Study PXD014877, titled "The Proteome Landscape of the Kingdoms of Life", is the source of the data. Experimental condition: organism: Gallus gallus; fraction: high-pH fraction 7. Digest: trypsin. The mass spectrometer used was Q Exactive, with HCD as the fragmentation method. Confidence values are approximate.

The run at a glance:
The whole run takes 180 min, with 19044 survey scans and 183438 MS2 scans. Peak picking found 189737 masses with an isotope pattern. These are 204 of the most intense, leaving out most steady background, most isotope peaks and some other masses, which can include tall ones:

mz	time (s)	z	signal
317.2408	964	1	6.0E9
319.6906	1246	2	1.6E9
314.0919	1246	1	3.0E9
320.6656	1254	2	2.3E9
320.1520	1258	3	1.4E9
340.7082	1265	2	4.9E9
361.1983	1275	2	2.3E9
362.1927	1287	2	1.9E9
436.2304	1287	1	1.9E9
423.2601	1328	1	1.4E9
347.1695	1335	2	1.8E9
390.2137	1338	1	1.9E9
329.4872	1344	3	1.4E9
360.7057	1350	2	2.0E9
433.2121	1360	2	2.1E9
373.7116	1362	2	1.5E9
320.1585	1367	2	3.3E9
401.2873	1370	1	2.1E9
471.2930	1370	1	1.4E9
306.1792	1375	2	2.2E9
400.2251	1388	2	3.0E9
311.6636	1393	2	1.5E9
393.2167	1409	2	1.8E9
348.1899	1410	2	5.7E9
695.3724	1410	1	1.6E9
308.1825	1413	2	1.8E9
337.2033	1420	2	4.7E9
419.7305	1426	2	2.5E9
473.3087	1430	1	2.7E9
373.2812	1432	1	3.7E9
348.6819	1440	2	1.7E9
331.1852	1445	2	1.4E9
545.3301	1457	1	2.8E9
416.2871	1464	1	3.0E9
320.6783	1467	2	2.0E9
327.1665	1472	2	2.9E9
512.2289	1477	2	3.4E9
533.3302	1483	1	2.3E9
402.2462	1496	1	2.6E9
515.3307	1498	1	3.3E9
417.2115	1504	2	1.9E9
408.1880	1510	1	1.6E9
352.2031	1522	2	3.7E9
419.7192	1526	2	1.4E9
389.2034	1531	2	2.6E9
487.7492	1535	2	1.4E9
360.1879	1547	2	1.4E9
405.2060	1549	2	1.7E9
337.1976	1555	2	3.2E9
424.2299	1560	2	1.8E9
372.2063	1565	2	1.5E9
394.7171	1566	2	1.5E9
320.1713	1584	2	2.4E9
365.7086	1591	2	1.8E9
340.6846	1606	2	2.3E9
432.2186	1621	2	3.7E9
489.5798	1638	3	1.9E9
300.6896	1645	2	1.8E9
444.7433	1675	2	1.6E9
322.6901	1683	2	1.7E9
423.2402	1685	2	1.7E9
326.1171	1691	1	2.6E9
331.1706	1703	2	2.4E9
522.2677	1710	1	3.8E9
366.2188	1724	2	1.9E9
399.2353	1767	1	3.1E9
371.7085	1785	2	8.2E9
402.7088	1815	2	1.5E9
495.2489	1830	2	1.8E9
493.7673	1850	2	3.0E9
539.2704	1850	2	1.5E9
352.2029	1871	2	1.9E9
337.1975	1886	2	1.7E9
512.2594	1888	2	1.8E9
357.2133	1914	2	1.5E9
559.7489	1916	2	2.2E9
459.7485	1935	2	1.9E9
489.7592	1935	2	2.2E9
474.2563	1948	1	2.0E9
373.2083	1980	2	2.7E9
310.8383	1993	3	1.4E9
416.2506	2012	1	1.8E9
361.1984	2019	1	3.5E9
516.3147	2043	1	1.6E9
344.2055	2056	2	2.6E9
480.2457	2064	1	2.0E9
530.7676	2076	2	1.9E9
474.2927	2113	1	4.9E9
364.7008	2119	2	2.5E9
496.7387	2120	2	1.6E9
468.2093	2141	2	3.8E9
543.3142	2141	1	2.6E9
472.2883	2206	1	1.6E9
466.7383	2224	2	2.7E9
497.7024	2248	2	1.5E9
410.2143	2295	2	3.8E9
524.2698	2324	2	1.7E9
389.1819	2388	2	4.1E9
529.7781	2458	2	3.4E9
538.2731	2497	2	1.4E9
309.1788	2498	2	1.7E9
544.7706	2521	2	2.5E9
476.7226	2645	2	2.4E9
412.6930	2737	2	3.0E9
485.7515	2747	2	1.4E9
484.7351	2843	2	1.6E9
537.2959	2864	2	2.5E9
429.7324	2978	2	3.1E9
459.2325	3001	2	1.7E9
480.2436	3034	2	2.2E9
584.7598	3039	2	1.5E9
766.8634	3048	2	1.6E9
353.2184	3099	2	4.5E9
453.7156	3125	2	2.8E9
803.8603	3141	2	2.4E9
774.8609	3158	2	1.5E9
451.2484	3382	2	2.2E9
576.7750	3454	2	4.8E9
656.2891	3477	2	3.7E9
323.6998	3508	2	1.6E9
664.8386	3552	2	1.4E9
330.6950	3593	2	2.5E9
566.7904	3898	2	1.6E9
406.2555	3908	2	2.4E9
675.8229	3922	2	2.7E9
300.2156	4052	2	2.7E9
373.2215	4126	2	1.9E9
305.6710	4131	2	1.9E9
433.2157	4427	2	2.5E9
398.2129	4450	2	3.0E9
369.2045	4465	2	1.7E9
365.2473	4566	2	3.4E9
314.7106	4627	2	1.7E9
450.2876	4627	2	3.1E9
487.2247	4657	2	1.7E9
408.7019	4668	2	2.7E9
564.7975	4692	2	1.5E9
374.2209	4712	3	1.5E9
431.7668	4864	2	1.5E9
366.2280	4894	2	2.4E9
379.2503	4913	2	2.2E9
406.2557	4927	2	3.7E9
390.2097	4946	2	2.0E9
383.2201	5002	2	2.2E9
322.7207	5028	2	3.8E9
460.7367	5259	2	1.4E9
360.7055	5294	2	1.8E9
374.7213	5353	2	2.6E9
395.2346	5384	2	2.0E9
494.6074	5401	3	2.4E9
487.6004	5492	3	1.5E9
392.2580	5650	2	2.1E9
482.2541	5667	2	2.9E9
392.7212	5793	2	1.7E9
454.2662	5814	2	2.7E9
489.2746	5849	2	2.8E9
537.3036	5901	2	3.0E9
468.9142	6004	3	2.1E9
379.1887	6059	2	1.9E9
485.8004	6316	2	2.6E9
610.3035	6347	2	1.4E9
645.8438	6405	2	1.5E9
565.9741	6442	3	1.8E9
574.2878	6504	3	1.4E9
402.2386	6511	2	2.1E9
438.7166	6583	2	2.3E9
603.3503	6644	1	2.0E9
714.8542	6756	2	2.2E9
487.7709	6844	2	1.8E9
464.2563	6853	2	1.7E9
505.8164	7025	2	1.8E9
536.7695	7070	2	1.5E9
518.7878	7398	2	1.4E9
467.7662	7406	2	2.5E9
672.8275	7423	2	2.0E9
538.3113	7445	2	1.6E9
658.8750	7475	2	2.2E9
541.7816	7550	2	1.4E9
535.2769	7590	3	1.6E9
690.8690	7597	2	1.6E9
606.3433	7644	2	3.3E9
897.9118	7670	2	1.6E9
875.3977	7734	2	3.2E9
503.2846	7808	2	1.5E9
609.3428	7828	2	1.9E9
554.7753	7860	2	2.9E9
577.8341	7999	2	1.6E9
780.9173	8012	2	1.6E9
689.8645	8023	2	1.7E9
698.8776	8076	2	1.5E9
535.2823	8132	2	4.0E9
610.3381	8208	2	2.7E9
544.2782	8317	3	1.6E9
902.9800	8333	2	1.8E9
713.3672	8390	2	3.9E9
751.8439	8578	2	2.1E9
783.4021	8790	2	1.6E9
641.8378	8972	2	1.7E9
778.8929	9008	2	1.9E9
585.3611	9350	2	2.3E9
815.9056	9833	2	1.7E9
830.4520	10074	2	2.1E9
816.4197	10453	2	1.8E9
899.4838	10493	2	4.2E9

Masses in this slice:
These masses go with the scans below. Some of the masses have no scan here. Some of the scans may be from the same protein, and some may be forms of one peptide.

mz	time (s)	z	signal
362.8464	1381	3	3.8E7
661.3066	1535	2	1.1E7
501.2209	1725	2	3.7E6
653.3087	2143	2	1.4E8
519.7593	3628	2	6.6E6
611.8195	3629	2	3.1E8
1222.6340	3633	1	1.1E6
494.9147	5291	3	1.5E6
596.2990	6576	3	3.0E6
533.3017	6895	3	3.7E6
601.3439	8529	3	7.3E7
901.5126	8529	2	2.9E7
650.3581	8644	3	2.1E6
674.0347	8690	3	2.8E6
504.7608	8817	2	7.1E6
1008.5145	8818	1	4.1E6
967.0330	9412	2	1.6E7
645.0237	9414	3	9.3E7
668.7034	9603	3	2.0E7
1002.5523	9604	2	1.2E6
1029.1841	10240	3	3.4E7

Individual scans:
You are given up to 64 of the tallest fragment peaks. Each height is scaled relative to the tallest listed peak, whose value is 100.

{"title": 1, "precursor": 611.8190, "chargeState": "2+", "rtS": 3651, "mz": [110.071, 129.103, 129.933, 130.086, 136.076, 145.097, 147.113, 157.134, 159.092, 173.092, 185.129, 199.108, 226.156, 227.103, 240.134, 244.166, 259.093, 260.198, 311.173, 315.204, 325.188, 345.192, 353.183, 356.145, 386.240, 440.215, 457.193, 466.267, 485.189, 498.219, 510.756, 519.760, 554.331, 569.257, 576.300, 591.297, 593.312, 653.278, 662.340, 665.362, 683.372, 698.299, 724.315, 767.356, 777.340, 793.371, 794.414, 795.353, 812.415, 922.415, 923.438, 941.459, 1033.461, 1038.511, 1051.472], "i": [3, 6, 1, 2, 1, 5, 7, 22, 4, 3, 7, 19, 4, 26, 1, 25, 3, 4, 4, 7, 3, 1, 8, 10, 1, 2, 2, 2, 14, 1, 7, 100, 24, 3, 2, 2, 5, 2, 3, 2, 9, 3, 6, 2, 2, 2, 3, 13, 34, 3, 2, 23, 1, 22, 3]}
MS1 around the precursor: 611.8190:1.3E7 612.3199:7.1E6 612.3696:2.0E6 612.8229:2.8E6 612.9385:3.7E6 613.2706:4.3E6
Interpreted peaks: y1 147.113; y2 244.166; y3 315.204; y4 386.240; y6 554.331; y7 683.372; y8 812.415; y9 941.459; y10 1038.511; y10++ 519.760; y11++ 576.300; b2 185.129; y1-H2O 129.103; y1-NH3 130.086; y2-H2O 226.156; y7-H2O 665.362; y10-H2O++ 510.756; a2 157.134; PE-CO internal 199.108; PE internal 227.103; PAA internal 240.134; EE internal 259.093; PAAA internal 311.173; PEE internal 356.145; PEEE internal 485.189; PEEEPA internal 653.278
ID: ALPEEEPAAAPK (confidence 99%)
From: Probable ATP-dependent RNA helicase DDX27 (DDX27, A0A8V0YNF9)

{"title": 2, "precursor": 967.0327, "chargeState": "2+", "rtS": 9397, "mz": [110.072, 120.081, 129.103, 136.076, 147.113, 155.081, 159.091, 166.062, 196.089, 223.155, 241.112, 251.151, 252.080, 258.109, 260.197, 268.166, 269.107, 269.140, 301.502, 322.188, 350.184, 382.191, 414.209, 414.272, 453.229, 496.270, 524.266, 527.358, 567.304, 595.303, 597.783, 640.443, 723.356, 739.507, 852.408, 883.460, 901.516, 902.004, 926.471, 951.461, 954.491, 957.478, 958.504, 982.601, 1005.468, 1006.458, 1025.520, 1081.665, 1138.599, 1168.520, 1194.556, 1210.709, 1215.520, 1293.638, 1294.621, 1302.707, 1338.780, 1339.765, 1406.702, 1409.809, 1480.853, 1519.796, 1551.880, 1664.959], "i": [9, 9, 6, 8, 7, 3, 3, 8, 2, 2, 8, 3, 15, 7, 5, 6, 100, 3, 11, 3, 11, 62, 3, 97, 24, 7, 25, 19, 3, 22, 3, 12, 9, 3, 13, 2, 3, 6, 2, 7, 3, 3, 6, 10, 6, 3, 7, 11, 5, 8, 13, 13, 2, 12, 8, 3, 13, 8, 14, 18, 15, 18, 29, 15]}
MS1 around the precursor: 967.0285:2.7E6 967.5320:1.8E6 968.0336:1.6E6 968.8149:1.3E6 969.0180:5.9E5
Interpreted peaks: y1 147.113; y2 260.197; y4 414.272; y5 527.358; y6 640.443; y7 739.507; y9 982.601; y10 1081.665; y11 1210.709; y12 1338.780; y13 1409.809; y14 1480.853; y15 1551.880; y16 1664.959; y17++ 901.516; b2 269.107; b3 382.191; b4 453.229; b5 524.266; b6 595.303; b7 723.356; b8 852.408; b9 951.461; b11 1194.556; b11++ 597.783; b12 1293.638; b13 1406.702; b14 1519.796; y1-H2O 129.103; a2 241.112; a5 496.270; PG internal 155.081; HI-CO internal 223.155; HI internal 251.151; QE internal 258.109; LPG internal 268.166; HIA internal 322.188; imm. H 110.072
ID: MHIAAAQEVNEVLLPGLK (confidence 99%)
From: Fumarate hydratase, mitochondrial (FH, Q5ZLD1)

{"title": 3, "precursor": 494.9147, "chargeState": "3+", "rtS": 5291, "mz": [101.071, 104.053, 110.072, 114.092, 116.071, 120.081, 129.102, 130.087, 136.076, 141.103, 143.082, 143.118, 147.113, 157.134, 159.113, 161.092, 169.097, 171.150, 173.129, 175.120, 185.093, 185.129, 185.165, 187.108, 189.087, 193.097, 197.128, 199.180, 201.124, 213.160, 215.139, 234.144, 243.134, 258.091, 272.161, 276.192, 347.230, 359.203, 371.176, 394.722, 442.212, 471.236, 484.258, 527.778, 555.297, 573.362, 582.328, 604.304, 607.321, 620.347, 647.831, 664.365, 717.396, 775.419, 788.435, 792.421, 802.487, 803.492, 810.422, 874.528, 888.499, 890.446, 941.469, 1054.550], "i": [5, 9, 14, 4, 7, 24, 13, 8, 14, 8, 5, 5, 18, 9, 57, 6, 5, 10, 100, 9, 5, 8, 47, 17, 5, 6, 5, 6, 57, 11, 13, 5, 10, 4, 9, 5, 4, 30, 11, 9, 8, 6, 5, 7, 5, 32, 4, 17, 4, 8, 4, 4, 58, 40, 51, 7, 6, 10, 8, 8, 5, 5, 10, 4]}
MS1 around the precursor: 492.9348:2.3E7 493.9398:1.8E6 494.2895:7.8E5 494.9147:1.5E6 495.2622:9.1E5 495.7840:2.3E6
Interpreted peaks: none made
ID: unassigned

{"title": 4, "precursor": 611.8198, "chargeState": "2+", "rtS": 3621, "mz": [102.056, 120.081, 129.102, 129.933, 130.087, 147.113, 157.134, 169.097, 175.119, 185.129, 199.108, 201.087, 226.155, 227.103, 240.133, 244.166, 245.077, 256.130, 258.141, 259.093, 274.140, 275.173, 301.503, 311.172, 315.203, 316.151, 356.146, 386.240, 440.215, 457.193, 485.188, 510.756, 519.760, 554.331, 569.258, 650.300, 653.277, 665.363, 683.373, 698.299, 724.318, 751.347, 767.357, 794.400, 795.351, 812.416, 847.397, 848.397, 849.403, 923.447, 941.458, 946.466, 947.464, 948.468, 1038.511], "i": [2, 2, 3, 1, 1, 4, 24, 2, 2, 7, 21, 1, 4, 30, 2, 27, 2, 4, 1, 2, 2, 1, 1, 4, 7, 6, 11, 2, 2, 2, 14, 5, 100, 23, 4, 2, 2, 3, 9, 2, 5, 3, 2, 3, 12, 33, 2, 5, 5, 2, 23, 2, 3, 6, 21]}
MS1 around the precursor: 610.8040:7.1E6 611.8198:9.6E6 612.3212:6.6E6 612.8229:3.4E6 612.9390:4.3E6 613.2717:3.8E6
The same precursor as scan 1. The peaks in common include that scan's y3, y4, y6, y7, y8, y9, y10 and y10++.
Interpreted peaks: y1 147.113; y2 244.166; y3 315.203; y4 386.240; y6 554.331; y7 683.373; y8 812.416; y9 941.458; y10 1038.511; y10++ 519.760; b2 185.129; y1-H2O 129.102; y1-NH3 130.087; y2-H2O 226.155; y7-H2O 665.363; y8-H2O 794.400; y9-H2O 923.447; y10-H2O++ 510.756; a2 157.134; PA internal 169.097; PE-CO internal 199.108; PE internal 227.103; PAA internal 240.133; EE internal 259.093; PAAA internal 311.172; PEE internal 356.146; PEEE internal 485.188; PEEEPA internal 653.277; imm. E 102.056
ID: ALPEEEPAAAPK (confidence 99%)
From: Probable ATP-dependent RNA helicase DDX27 (DDX27, A0A8V0YNF9)

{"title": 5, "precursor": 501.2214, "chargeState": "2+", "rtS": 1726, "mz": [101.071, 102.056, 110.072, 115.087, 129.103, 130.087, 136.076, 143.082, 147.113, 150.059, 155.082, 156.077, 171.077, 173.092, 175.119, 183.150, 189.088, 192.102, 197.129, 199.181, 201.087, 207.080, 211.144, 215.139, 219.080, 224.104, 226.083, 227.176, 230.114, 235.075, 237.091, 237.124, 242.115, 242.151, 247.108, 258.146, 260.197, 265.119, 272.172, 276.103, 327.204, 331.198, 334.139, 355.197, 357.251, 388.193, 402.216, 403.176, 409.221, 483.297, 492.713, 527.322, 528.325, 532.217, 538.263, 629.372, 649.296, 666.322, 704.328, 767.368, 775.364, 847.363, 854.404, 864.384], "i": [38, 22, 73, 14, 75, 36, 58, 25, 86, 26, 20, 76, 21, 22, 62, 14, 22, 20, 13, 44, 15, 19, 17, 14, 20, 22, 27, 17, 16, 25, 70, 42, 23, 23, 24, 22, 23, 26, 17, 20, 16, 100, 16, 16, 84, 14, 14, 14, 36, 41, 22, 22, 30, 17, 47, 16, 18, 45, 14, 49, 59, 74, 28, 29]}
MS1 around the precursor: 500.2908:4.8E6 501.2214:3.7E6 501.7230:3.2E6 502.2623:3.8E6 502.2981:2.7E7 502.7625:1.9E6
Interpreted peaks: y1 175.119; y3 409.221; y4 538.263; y5 666.322; y6 767.368; y7 854.404; b2 235.075; y5-NH3 649.296; b2-CH4SO 171.077; a2 207.080; prec-NH3++ 492.713; imm. Q 101.071; imm. E 102.056
ID: M[Oxidation]STQESFR (confidence 99%)
From: Fumarate hydratase, mitochondrial (FH, Q5ZLD1)

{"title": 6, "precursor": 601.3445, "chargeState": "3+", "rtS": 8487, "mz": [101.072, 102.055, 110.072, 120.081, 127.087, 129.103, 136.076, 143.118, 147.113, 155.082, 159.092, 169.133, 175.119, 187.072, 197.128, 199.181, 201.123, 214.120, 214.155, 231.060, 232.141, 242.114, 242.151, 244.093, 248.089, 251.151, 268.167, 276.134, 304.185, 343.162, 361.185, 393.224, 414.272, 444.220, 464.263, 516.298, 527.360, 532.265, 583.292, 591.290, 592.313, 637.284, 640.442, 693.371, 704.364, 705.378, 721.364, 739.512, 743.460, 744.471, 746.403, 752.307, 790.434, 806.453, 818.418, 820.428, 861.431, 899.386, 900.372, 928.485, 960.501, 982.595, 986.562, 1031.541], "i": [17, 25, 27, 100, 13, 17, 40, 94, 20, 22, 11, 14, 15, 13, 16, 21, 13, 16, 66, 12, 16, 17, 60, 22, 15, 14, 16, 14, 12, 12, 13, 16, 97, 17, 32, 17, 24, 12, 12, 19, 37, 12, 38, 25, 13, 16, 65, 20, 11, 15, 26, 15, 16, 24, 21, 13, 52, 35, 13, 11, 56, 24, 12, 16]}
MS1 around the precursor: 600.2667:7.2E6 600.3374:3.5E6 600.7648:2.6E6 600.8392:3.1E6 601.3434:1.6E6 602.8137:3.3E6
Relative to scan 2, this peptide measures about 131.04 Da lighter. Shared peaks include that scan's y1, y4, y5, y6, y7 and y9. Moved by the same mass: that scan's b3 to 251.151 (b2 here), b5 to 393.224 (b4 here), b6 to 464.263 (b5 here), b7 to 592.313 (b6 here), b8 to 721.364 (b7 here).
Interpreted peaks: y1 147.113; y4 414.272; y5 527.360; y6 640.442; y7 739.512; y9 982.595; b2 251.151; b4 393.224; b5 464.263; b6 592.313; b7 721.364; b7++ 361.185; b8 820.428; b10++ 532.265; y1-H2O 129.103; a7 693.371; AAA internal 214.120; LPG internal 268.167; EVN internal 343.162; imm. Q 101.072; imm. E 102.055; imm. H 110.072
ID: HIAAAQEVNEVLLPGLK (confidence 99%)
From: Fumarate hydratase, mitochondrial (FH, Q5ZLD1)

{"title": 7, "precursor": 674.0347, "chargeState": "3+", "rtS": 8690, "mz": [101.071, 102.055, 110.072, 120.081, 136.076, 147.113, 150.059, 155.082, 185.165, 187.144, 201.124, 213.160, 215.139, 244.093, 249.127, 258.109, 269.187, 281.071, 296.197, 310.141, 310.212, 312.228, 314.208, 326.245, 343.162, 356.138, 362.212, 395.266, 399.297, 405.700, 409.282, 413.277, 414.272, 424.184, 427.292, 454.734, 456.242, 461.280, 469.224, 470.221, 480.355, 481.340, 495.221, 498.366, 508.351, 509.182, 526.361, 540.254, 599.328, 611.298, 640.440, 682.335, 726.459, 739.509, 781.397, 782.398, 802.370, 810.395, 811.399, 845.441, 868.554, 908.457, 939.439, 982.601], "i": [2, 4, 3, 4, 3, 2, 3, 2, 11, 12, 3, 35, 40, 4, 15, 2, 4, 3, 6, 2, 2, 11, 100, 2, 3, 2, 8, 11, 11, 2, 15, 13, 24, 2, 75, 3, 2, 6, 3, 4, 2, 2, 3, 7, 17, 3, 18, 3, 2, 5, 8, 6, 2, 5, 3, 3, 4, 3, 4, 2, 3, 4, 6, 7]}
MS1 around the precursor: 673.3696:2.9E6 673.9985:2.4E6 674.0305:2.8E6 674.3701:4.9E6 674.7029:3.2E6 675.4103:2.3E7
Compared with scan 2, this peptide measures about 87.03 Da heavier. Shared peaks include that scan's y1, y4, y6, y7 and y9. Moved by the same mass: scan 2's b2 to 356.138 (b3 here), b3 to 469.224 (b4 here), b5 to 611.298 (b6 here), b6 to 682.335 (b7 here), b7 to 810.395 (b8 here).
Interpreted peaks: y1 147.113; y4 414.272; y6 640.440; y7 739.509; y8 868.554; y9 982.601; b3 356.138; b4 469.224; b6 611.298; b7 682.335; b8 810.395; b8++ 405.700; b9 939.439; b9++ 470.221; b2-CH4SO 155.082; a8 782.398; imm. Q 101.071; imm. E 102.055; imm. H 110.072
ID: AM[Oxidation]HIAAAQEVNEVLLPGLK (confidence 90%)
From: Fumarate hydratase, mitochondrial (FH, Q5ZLD1)

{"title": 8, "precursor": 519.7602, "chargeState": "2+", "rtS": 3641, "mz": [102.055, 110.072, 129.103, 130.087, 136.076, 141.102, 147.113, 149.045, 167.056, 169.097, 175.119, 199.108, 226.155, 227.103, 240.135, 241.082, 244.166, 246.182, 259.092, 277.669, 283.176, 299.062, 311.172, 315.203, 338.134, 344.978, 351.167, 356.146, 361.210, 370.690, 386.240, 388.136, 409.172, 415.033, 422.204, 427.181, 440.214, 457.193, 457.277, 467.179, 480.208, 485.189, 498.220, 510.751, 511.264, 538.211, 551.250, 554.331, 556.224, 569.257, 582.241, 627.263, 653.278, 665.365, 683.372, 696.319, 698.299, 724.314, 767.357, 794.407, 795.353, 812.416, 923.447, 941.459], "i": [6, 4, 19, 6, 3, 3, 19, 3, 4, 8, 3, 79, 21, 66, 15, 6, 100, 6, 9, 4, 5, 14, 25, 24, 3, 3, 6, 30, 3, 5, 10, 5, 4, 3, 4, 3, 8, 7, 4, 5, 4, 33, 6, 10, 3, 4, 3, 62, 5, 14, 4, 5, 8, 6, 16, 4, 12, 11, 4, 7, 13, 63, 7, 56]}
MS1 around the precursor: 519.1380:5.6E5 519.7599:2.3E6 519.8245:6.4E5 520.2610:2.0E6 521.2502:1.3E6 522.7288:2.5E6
Relative to scan 1, this peptide measures about 184.12 Da lighter. The two peak together, so the shorter may have broken off the longer in the ion source. The peaks in common include scan 1's y1, y2, y3, y4, y6, y7, y8 and y9.
Interpreted peaks: y1 147.113; y2 244.166; y3 315.203; y4 386.240; y5 457.277; y6 554.331; y6++ 277.669; y7 683.372; y8 812.416; y9 941.459; b2 227.103; b3 356.146; b4 485.189; b5 582.241; b6 653.278; b7 724.314; b8 795.353; y1-H2O 129.103; y1-NH3 130.087; y2-H2O 226.155; y7-H2O 665.365; y8-H2O 794.407; y9-H2O 923.447; b3-H2O 338.134; b4-H2O 467.179; a2 199.108; a4 457.193; a7 696.319; a8 767.357; prec-H2O++ 510.751; PA-CO internal 141.102; PA internal 169.097; PAA internal 240.135; EE-H2O internal 241.082; EE internal 259.092; PAAA internal 311.172; EEE internal 388.136; EEPA internal 427.181; imm. E 102.055
ID: PEEEPAAAPK (confidence 99%)
From: Probable ATP-dependent RNA helicase DDX27 (DDX27, A0A8V0YNF9)

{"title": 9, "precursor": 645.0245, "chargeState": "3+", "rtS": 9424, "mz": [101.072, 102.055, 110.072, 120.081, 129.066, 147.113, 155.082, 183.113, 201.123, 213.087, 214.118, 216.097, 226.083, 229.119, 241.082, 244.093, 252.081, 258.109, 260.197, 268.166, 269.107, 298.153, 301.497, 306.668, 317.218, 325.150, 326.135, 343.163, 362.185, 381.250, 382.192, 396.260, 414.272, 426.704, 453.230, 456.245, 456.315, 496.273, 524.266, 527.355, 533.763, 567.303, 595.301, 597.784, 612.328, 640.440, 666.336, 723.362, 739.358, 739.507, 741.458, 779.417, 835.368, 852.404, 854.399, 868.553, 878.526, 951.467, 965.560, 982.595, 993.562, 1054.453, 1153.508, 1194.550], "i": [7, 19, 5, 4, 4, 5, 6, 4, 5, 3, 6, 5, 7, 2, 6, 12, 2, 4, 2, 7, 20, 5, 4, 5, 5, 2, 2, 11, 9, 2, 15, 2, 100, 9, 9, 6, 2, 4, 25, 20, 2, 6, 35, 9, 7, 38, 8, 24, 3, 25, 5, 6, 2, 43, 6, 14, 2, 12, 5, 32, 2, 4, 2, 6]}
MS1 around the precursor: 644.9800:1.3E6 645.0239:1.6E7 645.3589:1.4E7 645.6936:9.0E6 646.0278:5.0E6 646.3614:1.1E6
Same neutral mass as scan 2, in a different charge state and at about the same time. The peaks in common include that scan's b11++, y1, y2, y4, y5, y6, y7 and y9.
Interpreted peaks: y1 147.113; y2 260.197; y3 317.218; y4 414.272; y5 527.355; y6 640.440; y7 739.507; y8 868.553; y9 982.595; b2 269.107; b3 382.192; b4 453.230; b5 524.266; b6 595.301; b6++ 298.153; b7 723.362; b7++ 362.185; b8 852.404; b8++ 426.704; b9 951.467; b11 1194.550; b11++ 597.784; y4-H2O 396.260; y9-NH3 965.560; b8-NH3 835.368; a5 496.273; PG internal 155.082; EV-CO internal 201.123; VN internal 214.118; NE-CO internal 216.097; NE-H2O internal 226.083; EV internal 229.119; NE internal 244.093; QE internal 258.109; LPG internal 268.166; EVN-H2O internal 325.150; EVN internal 343.163; LLPG internal 381.250; NEVL internal 456.245; imm. Q 101.072; imm. E 102.055; imm. H 110.072
ID: MHIAAAQEVNEVLLPGLK (confidence 99%)
From: Fumarate hydratase, mitochondrial (FH, Q5ZLD1)

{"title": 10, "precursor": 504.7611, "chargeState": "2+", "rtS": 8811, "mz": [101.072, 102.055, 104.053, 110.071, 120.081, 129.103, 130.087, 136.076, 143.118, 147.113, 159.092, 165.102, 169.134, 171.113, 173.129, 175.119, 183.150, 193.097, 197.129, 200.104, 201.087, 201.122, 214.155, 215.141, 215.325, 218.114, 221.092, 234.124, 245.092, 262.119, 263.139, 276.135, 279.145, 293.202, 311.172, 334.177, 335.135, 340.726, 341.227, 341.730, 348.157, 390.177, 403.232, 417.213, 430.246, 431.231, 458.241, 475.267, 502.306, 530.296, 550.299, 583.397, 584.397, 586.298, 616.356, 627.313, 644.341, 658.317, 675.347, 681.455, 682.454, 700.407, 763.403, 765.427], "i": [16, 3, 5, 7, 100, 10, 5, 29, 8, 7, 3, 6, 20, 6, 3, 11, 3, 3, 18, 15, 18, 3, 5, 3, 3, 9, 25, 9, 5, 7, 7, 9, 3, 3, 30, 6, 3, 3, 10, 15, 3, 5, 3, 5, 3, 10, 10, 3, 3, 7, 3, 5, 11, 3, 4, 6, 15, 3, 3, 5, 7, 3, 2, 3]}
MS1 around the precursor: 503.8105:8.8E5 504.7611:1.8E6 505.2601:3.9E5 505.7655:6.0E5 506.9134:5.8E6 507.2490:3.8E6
Interpreted peaks: y2 218.114; y6 675.347; b2 221.092; b3 334.177; b4 431.231; b5 530.296; b6 644.341; y2-H2O 200.104; y2-NH3 201.087; y3-NH3 348.157; y6-NH3 658.317; b6-NH3 627.313; a2 193.097; a4 403.232; a5 502.306; GL-CO internal 143.118; PV-CO internal 169.134; GL internal 171.113; PV internal 197.129; NF-CO internal 234.124; NF internal 262.119; FQ internal 276.135; PVN internal 311.172; NFQ internal 390.177; PVNF internal 458.241; PVNFQ internal 586.298; imm. Q 101.072; imm. F 120.081; imm. Y 136.076
ID: YGLPVNFQA (confidence 99%)
From: V-type proton ATPase subunit C 1 (ATP6V1C1, P21283, Homo sapiens) (or a close relative)

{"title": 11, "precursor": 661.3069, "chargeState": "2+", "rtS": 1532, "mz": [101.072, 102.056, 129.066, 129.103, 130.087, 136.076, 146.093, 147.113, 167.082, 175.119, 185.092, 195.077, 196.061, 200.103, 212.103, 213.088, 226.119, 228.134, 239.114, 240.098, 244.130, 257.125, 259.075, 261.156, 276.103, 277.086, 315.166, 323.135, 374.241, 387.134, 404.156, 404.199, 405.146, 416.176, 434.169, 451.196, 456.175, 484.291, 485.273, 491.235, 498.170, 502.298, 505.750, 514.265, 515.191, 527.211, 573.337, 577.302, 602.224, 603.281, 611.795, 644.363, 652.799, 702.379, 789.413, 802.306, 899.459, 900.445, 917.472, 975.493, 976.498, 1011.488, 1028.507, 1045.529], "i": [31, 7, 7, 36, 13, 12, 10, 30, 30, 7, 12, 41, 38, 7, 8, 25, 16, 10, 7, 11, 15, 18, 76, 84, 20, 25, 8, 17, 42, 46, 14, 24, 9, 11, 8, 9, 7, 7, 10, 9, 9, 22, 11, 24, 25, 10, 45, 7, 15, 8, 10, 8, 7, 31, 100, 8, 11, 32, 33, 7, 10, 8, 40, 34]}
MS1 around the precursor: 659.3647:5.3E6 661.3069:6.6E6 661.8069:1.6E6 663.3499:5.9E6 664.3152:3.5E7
Interpreted peaks: y1 147.113; y2 261.156; y3 374.241; y4 502.298; y5 573.337; y6 702.379; y7 789.413; y8 917.472; y9 1045.529; b2 277.086; b3 405.146; y1-H2O 129.103; y1-NH3 130.087; y2-NH3 244.130; y4-H2O 484.291; y4-NH3 485.273; y8-H2O 899.459; y8-NH3 900.445; y9-NH3 1028.507; y9-H2O++ 514.265; b2-CH4SO 213.088; b2-H2O 259.075; b3-H2O 387.134; b4-H2O 515.191; b5-H2O 602.224; b7-H2O 802.306; a1 102.056; prec-NH3++ 652.799; AQ internal 200.103; IN internal 228.134; QQ internal 257.125; M[Oxidation]Q internal 276.103; QSEA internal 416.176; imm. Q 101.072
ID: EM[Oxidation]QQSEAQINK (confidence 99%)
From: Probable ATP-dependent RNA helicase DDX27 (DDX27, A0A8V0YNF9)

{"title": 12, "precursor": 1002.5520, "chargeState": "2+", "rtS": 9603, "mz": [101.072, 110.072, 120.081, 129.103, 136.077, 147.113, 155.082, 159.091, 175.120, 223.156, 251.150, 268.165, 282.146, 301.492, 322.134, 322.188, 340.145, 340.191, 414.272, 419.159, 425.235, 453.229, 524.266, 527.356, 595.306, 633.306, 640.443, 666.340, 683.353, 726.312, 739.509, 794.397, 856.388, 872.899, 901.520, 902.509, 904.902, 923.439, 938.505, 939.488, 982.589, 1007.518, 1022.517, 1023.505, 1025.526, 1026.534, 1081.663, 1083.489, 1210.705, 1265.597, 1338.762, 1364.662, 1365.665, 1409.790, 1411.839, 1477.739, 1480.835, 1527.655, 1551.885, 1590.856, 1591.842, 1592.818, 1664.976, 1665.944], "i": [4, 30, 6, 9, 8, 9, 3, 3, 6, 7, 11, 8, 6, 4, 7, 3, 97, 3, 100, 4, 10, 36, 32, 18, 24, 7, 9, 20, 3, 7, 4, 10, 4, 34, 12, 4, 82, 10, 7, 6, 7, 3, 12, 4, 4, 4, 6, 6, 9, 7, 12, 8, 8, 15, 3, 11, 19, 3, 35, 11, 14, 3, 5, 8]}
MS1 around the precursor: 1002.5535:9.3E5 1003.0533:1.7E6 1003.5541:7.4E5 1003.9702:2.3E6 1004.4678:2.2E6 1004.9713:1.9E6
Relative to scan 7, the neutral mass is about 15.99 Da lighter. Recurring here: that scan's y1, y4, y6, y7 and y9. Moved by the same mass: that scan's b3 to 340.145, b4 to 453.229, b6 to 595.306, b7 to 666.340, b8 to 794.397.
Interpreted peaks: y1 147.113; y4 414.272; y5 527.356; y6 640.443; y7 739.509; y9 982.589; y10 1081.663; y11 1210.705; y12 1338.762; y13 1409.790; y14 1480.835; y15 1551.885; y16 1664.976; y17++ 901.520; b3 340.145; b4 453.229; b5 524.266; b6 595.306; b7 666.340; b8 794.397; b9 923.439; b10 1022.517; b12 1265.597; b12++ 633.306; b13 1364.662; b14 1477.739; b15 1590.856; y1-H2O 129.103; b3-H2O 322.134; a4 425.235; PG internal 155.082; HI-CO internal 223.156; HI internal 251.150; LPG internal 268.165; HIA internal 322.188; imm. Q 101.072; imm. H 110.072; b13 M+1 1365.665
ID: AMHIAAAQEVNEVLLPGLK (confidence 99%)
From: Fumarate hydratase, mitochondrial (FH, Q5ZLD1)

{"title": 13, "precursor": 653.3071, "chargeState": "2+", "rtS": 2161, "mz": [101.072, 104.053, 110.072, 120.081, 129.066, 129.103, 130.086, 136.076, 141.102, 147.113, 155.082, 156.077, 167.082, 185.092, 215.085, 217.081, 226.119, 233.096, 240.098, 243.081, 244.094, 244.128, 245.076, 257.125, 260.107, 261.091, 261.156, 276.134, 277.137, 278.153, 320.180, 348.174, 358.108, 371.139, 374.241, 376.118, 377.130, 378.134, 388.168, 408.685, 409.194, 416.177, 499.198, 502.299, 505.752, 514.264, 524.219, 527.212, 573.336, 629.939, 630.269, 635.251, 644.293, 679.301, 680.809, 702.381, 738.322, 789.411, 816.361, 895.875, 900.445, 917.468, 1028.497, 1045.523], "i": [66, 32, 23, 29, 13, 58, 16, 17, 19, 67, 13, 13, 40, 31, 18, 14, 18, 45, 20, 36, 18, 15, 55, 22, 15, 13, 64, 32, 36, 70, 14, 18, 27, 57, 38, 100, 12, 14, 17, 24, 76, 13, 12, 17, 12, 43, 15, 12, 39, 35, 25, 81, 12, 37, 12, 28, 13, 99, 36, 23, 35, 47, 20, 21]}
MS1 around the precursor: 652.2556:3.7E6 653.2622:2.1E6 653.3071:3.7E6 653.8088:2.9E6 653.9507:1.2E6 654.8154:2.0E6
Against scan 11, the neutral mass is about 16.00 Da lighter. Recurring here: that scan's y2, y3, y4, y5, y6, y7, y8 and y9. Moved by the same mass: scan 11's b2 to 261.091.
Interpreted peaks: y1 147.113; y2 261.156; y3 374.241; y4 502.299; y5 573.336; y6 702.381; y7 789.411; y8 917.468; y9 1045.523; b2 261.091; y1-H2O 129.103; y1-NH3 130.086; y2-NH3 244.128; y8-NH3 900.445; y9-NH3 1028.497; y9-H2O++ 514.264; b2-H2O 243.081; b3-H2O 371.139; b4-H2O 499.198; a2 233.096; MQQ internal 388.168; QSEA internal 416.177; imm. Q 101.072; imm. M 104.053
ID: EMQQSEAQINK (confidence 99%)
From: Probable ATP-dependent RNA helicase DDX27 (DDX27, A0A8V0YNF9)

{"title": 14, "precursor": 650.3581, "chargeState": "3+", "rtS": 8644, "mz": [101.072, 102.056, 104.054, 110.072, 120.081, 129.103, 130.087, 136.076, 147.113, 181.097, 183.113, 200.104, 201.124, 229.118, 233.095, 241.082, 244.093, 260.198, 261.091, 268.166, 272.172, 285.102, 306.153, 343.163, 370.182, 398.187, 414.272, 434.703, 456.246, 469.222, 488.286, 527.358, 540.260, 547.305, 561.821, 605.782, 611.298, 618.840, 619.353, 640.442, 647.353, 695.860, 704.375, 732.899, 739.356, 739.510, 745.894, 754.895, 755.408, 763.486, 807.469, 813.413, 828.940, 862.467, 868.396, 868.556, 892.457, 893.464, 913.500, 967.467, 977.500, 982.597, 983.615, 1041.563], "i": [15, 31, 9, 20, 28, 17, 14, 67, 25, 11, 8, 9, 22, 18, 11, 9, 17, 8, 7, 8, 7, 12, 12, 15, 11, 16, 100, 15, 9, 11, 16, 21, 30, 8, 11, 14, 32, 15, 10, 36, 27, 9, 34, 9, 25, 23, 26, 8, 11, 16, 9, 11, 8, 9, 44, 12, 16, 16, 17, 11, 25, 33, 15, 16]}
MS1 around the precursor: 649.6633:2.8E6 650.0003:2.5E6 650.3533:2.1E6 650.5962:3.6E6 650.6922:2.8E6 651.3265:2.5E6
Against scan 9, this peptide measures about 16.00 Da heavier. Recurring here: scan 9's y1, y2, y4, y5, y6, y7, y8 and y9. Shifted by that mass: that scan's b2 to 285.102, b3 to 398.187, b4 to 469.222, b5 to 540.260, b6 to 611.298.
Interpreted peaks: y1 147.113; y2 260.198; y4 414.272; y5 527.358; y6 640.442; y7 739.510; y8 868.556; y9 982.597; b2 285.102; b3 398.187; b4 469.222; b5 540.260; b6 611.298; b6++ 306.153; b7 739.356; b7++ 370.182; b8 868.396; b8++ 434.703; b9 967.467; b11++ 605.782; y1-H2O 129.103; y1-NH3 130.087; b17-NH3++ 893.464; AQ internal 200.104; EV-CO internal 201.124; EV internal 229.118; NE internal 244.093; LPG internal 268.166; EVN internal 343.163; NEVL internal 456.246; imm. Q 101.072; imm. E 102.056; imm. M 104.054; imm. H 110.072
ID: M[Oxidation]HIAAAQEVNEVLLPGLK (confidence 99%)
From: Fumarate hydratase, mitochondrial (FH, Q5ZLD1)

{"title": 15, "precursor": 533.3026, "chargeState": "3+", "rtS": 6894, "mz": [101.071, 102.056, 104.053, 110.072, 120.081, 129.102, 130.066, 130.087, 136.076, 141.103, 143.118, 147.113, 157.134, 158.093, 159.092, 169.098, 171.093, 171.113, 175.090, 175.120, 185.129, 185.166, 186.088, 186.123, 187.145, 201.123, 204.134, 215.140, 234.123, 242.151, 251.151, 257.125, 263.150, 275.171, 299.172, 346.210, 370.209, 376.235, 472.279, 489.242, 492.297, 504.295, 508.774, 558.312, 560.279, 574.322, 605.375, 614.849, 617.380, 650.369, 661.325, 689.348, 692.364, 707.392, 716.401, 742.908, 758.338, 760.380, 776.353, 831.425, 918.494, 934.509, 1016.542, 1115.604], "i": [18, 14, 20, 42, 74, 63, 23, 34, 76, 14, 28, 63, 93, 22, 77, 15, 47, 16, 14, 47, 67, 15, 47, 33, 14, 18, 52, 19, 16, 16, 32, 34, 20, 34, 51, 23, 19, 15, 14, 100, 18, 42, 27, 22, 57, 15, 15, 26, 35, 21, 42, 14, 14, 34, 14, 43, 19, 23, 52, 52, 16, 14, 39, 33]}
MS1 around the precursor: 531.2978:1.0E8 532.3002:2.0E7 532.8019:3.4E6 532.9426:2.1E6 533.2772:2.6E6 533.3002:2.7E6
Interpreted peaks: y1 147.113; y2 204.134; y3 275.171; y4 346.210; y6 574.322; y7 689.348; y8 760.380; y9 831.425; y10 1016.542; y10++ 508.774; y11 1115.604; y11++ 558.312; y12++ 614.849; y13++ 650.369; y14++ 707.392; y15++ 742.908; b2 185.129; b3 299.172; b4 370.209; y1-H2O 129.102; y1-NH3 130.087; y2-H2O 186.123; a2 157.134; VAA internal 242.151; ANA internal 257.125; imm. E 102.056
ID: IANAIVK[Carbamidomethyl]AADEVAAGK (confidence 90%)
From: Fumarate hydratase, mitochondrial (FH, Q5ZLD1)

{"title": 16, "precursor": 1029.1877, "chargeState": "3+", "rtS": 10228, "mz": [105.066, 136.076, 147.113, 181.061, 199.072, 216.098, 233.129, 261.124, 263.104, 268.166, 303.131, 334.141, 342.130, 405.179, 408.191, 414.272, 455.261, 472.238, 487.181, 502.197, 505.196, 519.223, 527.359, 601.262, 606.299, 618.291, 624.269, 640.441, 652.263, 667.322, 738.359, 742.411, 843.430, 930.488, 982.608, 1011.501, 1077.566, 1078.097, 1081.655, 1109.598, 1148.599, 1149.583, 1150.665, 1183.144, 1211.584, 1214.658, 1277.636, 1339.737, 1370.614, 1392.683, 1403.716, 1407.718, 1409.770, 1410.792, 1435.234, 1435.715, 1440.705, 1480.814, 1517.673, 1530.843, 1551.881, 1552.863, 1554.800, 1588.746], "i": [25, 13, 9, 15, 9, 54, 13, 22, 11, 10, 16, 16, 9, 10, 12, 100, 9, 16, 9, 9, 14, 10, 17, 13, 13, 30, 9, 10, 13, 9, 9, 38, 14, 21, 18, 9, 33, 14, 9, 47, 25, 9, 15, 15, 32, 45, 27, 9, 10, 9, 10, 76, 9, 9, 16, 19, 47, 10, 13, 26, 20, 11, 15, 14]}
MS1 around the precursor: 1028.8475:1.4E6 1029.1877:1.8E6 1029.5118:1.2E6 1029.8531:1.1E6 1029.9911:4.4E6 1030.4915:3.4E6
Interpreted peaks: y1 147.113; y4 414.272; y5 527.359; y6 640.441; y9 982.608; y10 1081.655; y14 1480.814; y15 1551.881; y21++ 1109.598; y22++ 1183.144; y27++ 1435.234; b2 216.098; b3 303.131; b2-NH3 199.072; b5-NH3 487.181; LPG internal 268.166; PTAM[Oxidation]HI internal 667.322
ID: SQSSNDTFPTAM[Oxidation]HIAAAQEVNEVLLPGLK at M+1 (confidence 70%); else SQSSN[Deamidated]DTFPTAM[Oxidation]HIAAAQEVNEVLLPGLK (confidence 20%)
Either deamidation, or the instrument picked a heavier isotope.
From: Fumarate hydratase, mitochondrial (FH, Q5ZLD1)

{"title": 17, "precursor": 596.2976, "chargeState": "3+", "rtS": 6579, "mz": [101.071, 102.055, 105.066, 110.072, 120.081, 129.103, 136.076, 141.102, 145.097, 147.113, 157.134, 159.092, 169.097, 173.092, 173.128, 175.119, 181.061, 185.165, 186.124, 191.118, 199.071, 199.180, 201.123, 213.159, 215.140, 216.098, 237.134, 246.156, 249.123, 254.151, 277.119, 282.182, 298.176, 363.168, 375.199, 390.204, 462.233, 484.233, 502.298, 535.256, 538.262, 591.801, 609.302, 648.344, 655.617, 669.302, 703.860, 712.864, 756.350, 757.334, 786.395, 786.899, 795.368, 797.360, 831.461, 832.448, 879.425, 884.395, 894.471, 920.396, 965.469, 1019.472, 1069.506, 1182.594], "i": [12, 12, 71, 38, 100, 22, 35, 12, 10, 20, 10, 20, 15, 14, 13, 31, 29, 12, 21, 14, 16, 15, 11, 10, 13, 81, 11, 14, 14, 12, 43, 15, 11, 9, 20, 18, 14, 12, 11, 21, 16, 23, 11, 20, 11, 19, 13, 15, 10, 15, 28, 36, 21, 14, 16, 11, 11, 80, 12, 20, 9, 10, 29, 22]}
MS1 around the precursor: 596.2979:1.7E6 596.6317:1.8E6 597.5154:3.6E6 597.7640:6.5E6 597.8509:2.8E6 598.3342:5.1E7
Interpreted peaks: y1 175.119; y3 375.199; y4 538.262; y5 669.302; y6 797.360; y7 884.395; y8 1069.506; y8++ 535.256; y9 1182.594; y9++ 591.801; y10++ 648.344; y11++ 712.864; y12++ 786.395; b2 216.098; b3 363.168; y11-H2O++ 703.860; b2-NH3 199.071; FE-CO internal 249.123; FE internal 277.119; FEI internal 390.204; imm. Q 101.071; imm. E 102.055; imm. F 120.081; imm. Y 136.076; y12++ M+1 786.899
ID: SQFEILK[Carbamidomethyl]SQMYAER (confidence 90%)
From: Probable ATP-dependent RNA helicase DDX27 (DDX27, A0A8V0YNF9)

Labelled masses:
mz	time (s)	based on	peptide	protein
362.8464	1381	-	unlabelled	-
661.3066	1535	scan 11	EM[Oxidation]QQSEAQINK	DDX27
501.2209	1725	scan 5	M[Oxidation]STQESFR	Fumarate hydratase, mitochondrial (Q5ZLD1)
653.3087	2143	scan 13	EMQQSEAQINK	DDX27
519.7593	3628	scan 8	PEEEPAAAPK	DDX27
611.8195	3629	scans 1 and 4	ALPEEEPAAAPK	DDX27
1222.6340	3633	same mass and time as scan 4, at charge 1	ALPEEEPAAAPK	DDX27
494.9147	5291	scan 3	unlabelled	-
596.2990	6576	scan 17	SQFEILK[Carbamidomethyl]SQMYAER	DDX27
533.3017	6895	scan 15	IANAIVK[Carbamidomethyl]AADEVAAGK	Fumarate hydratase, mitochondrial (Q5ZLD1)
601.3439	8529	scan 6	HIAAAQEVNEVLLPGLK	Fumarate hydratase, mitochondrial (Q5ZLD1)
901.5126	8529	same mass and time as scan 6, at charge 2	HIAAAQEVNEVLLPGLK	Fumarate hydratase, mitochondrial (Q5ZLD1)
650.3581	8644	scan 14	M[Oxidation]HIAAAQEVNEVLLPGLK	Fumarate hydratase, mitochondrial (Q5ZLD1)
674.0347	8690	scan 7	AM[Oxidation]HIAAAQEVNEVLLPGLK	Fumarate hydratase, mitochondrial (Q5ZLD1)
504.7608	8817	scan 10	YGLPVNFQA	ATP6V1C1 (or a close relative)
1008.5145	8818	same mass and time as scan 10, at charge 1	YGLPVNFQA	ATP6V1C1 (or a close relative)
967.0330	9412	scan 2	MHIAAAQEVNEVLLPGLK	Fumarate hydratase, mitochondrial (Q5ZLD1)
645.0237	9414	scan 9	MHIAAAQEVNEVLLPGLK	Fumarate hydratase, mitochondrial (Q5ZLD1)
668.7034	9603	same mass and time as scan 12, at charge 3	AMHIAAAQEVNEVLLPGLK	Fumarate hydratase, mitochondrial (Q5ZLD1)
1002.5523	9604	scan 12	AMHIAAAQEVNEVLLPGLK	Fumarate hydratase, mitochondrial (Q5ZLD1)
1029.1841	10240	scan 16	SQSSNDTFPTAM[Oxidation]HIAAAQEVNEVLLPGLK at M+1 (uncertain)	Fumarate hydratase, mitochondrial (Q5ZLD1)

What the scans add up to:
- Scans 1, 4, 8, 11, 13 and 17: 4 peptides of Probable ATP-dependent RNA helicase DDX27 (DDX27, A0A8V0YNF9). These scans cover residues 610-620, 689-702 and 715-726 of its 784 residues.
- Scans 2, 5, 6, 7, 9, 12, 14, 15 and 16: 6 peptides of Fumarate hydratase, mitochondrial (FH, Q5ZLD1). These scans cover residues 41-48, 113-128 and 181-209 of its 507 residues.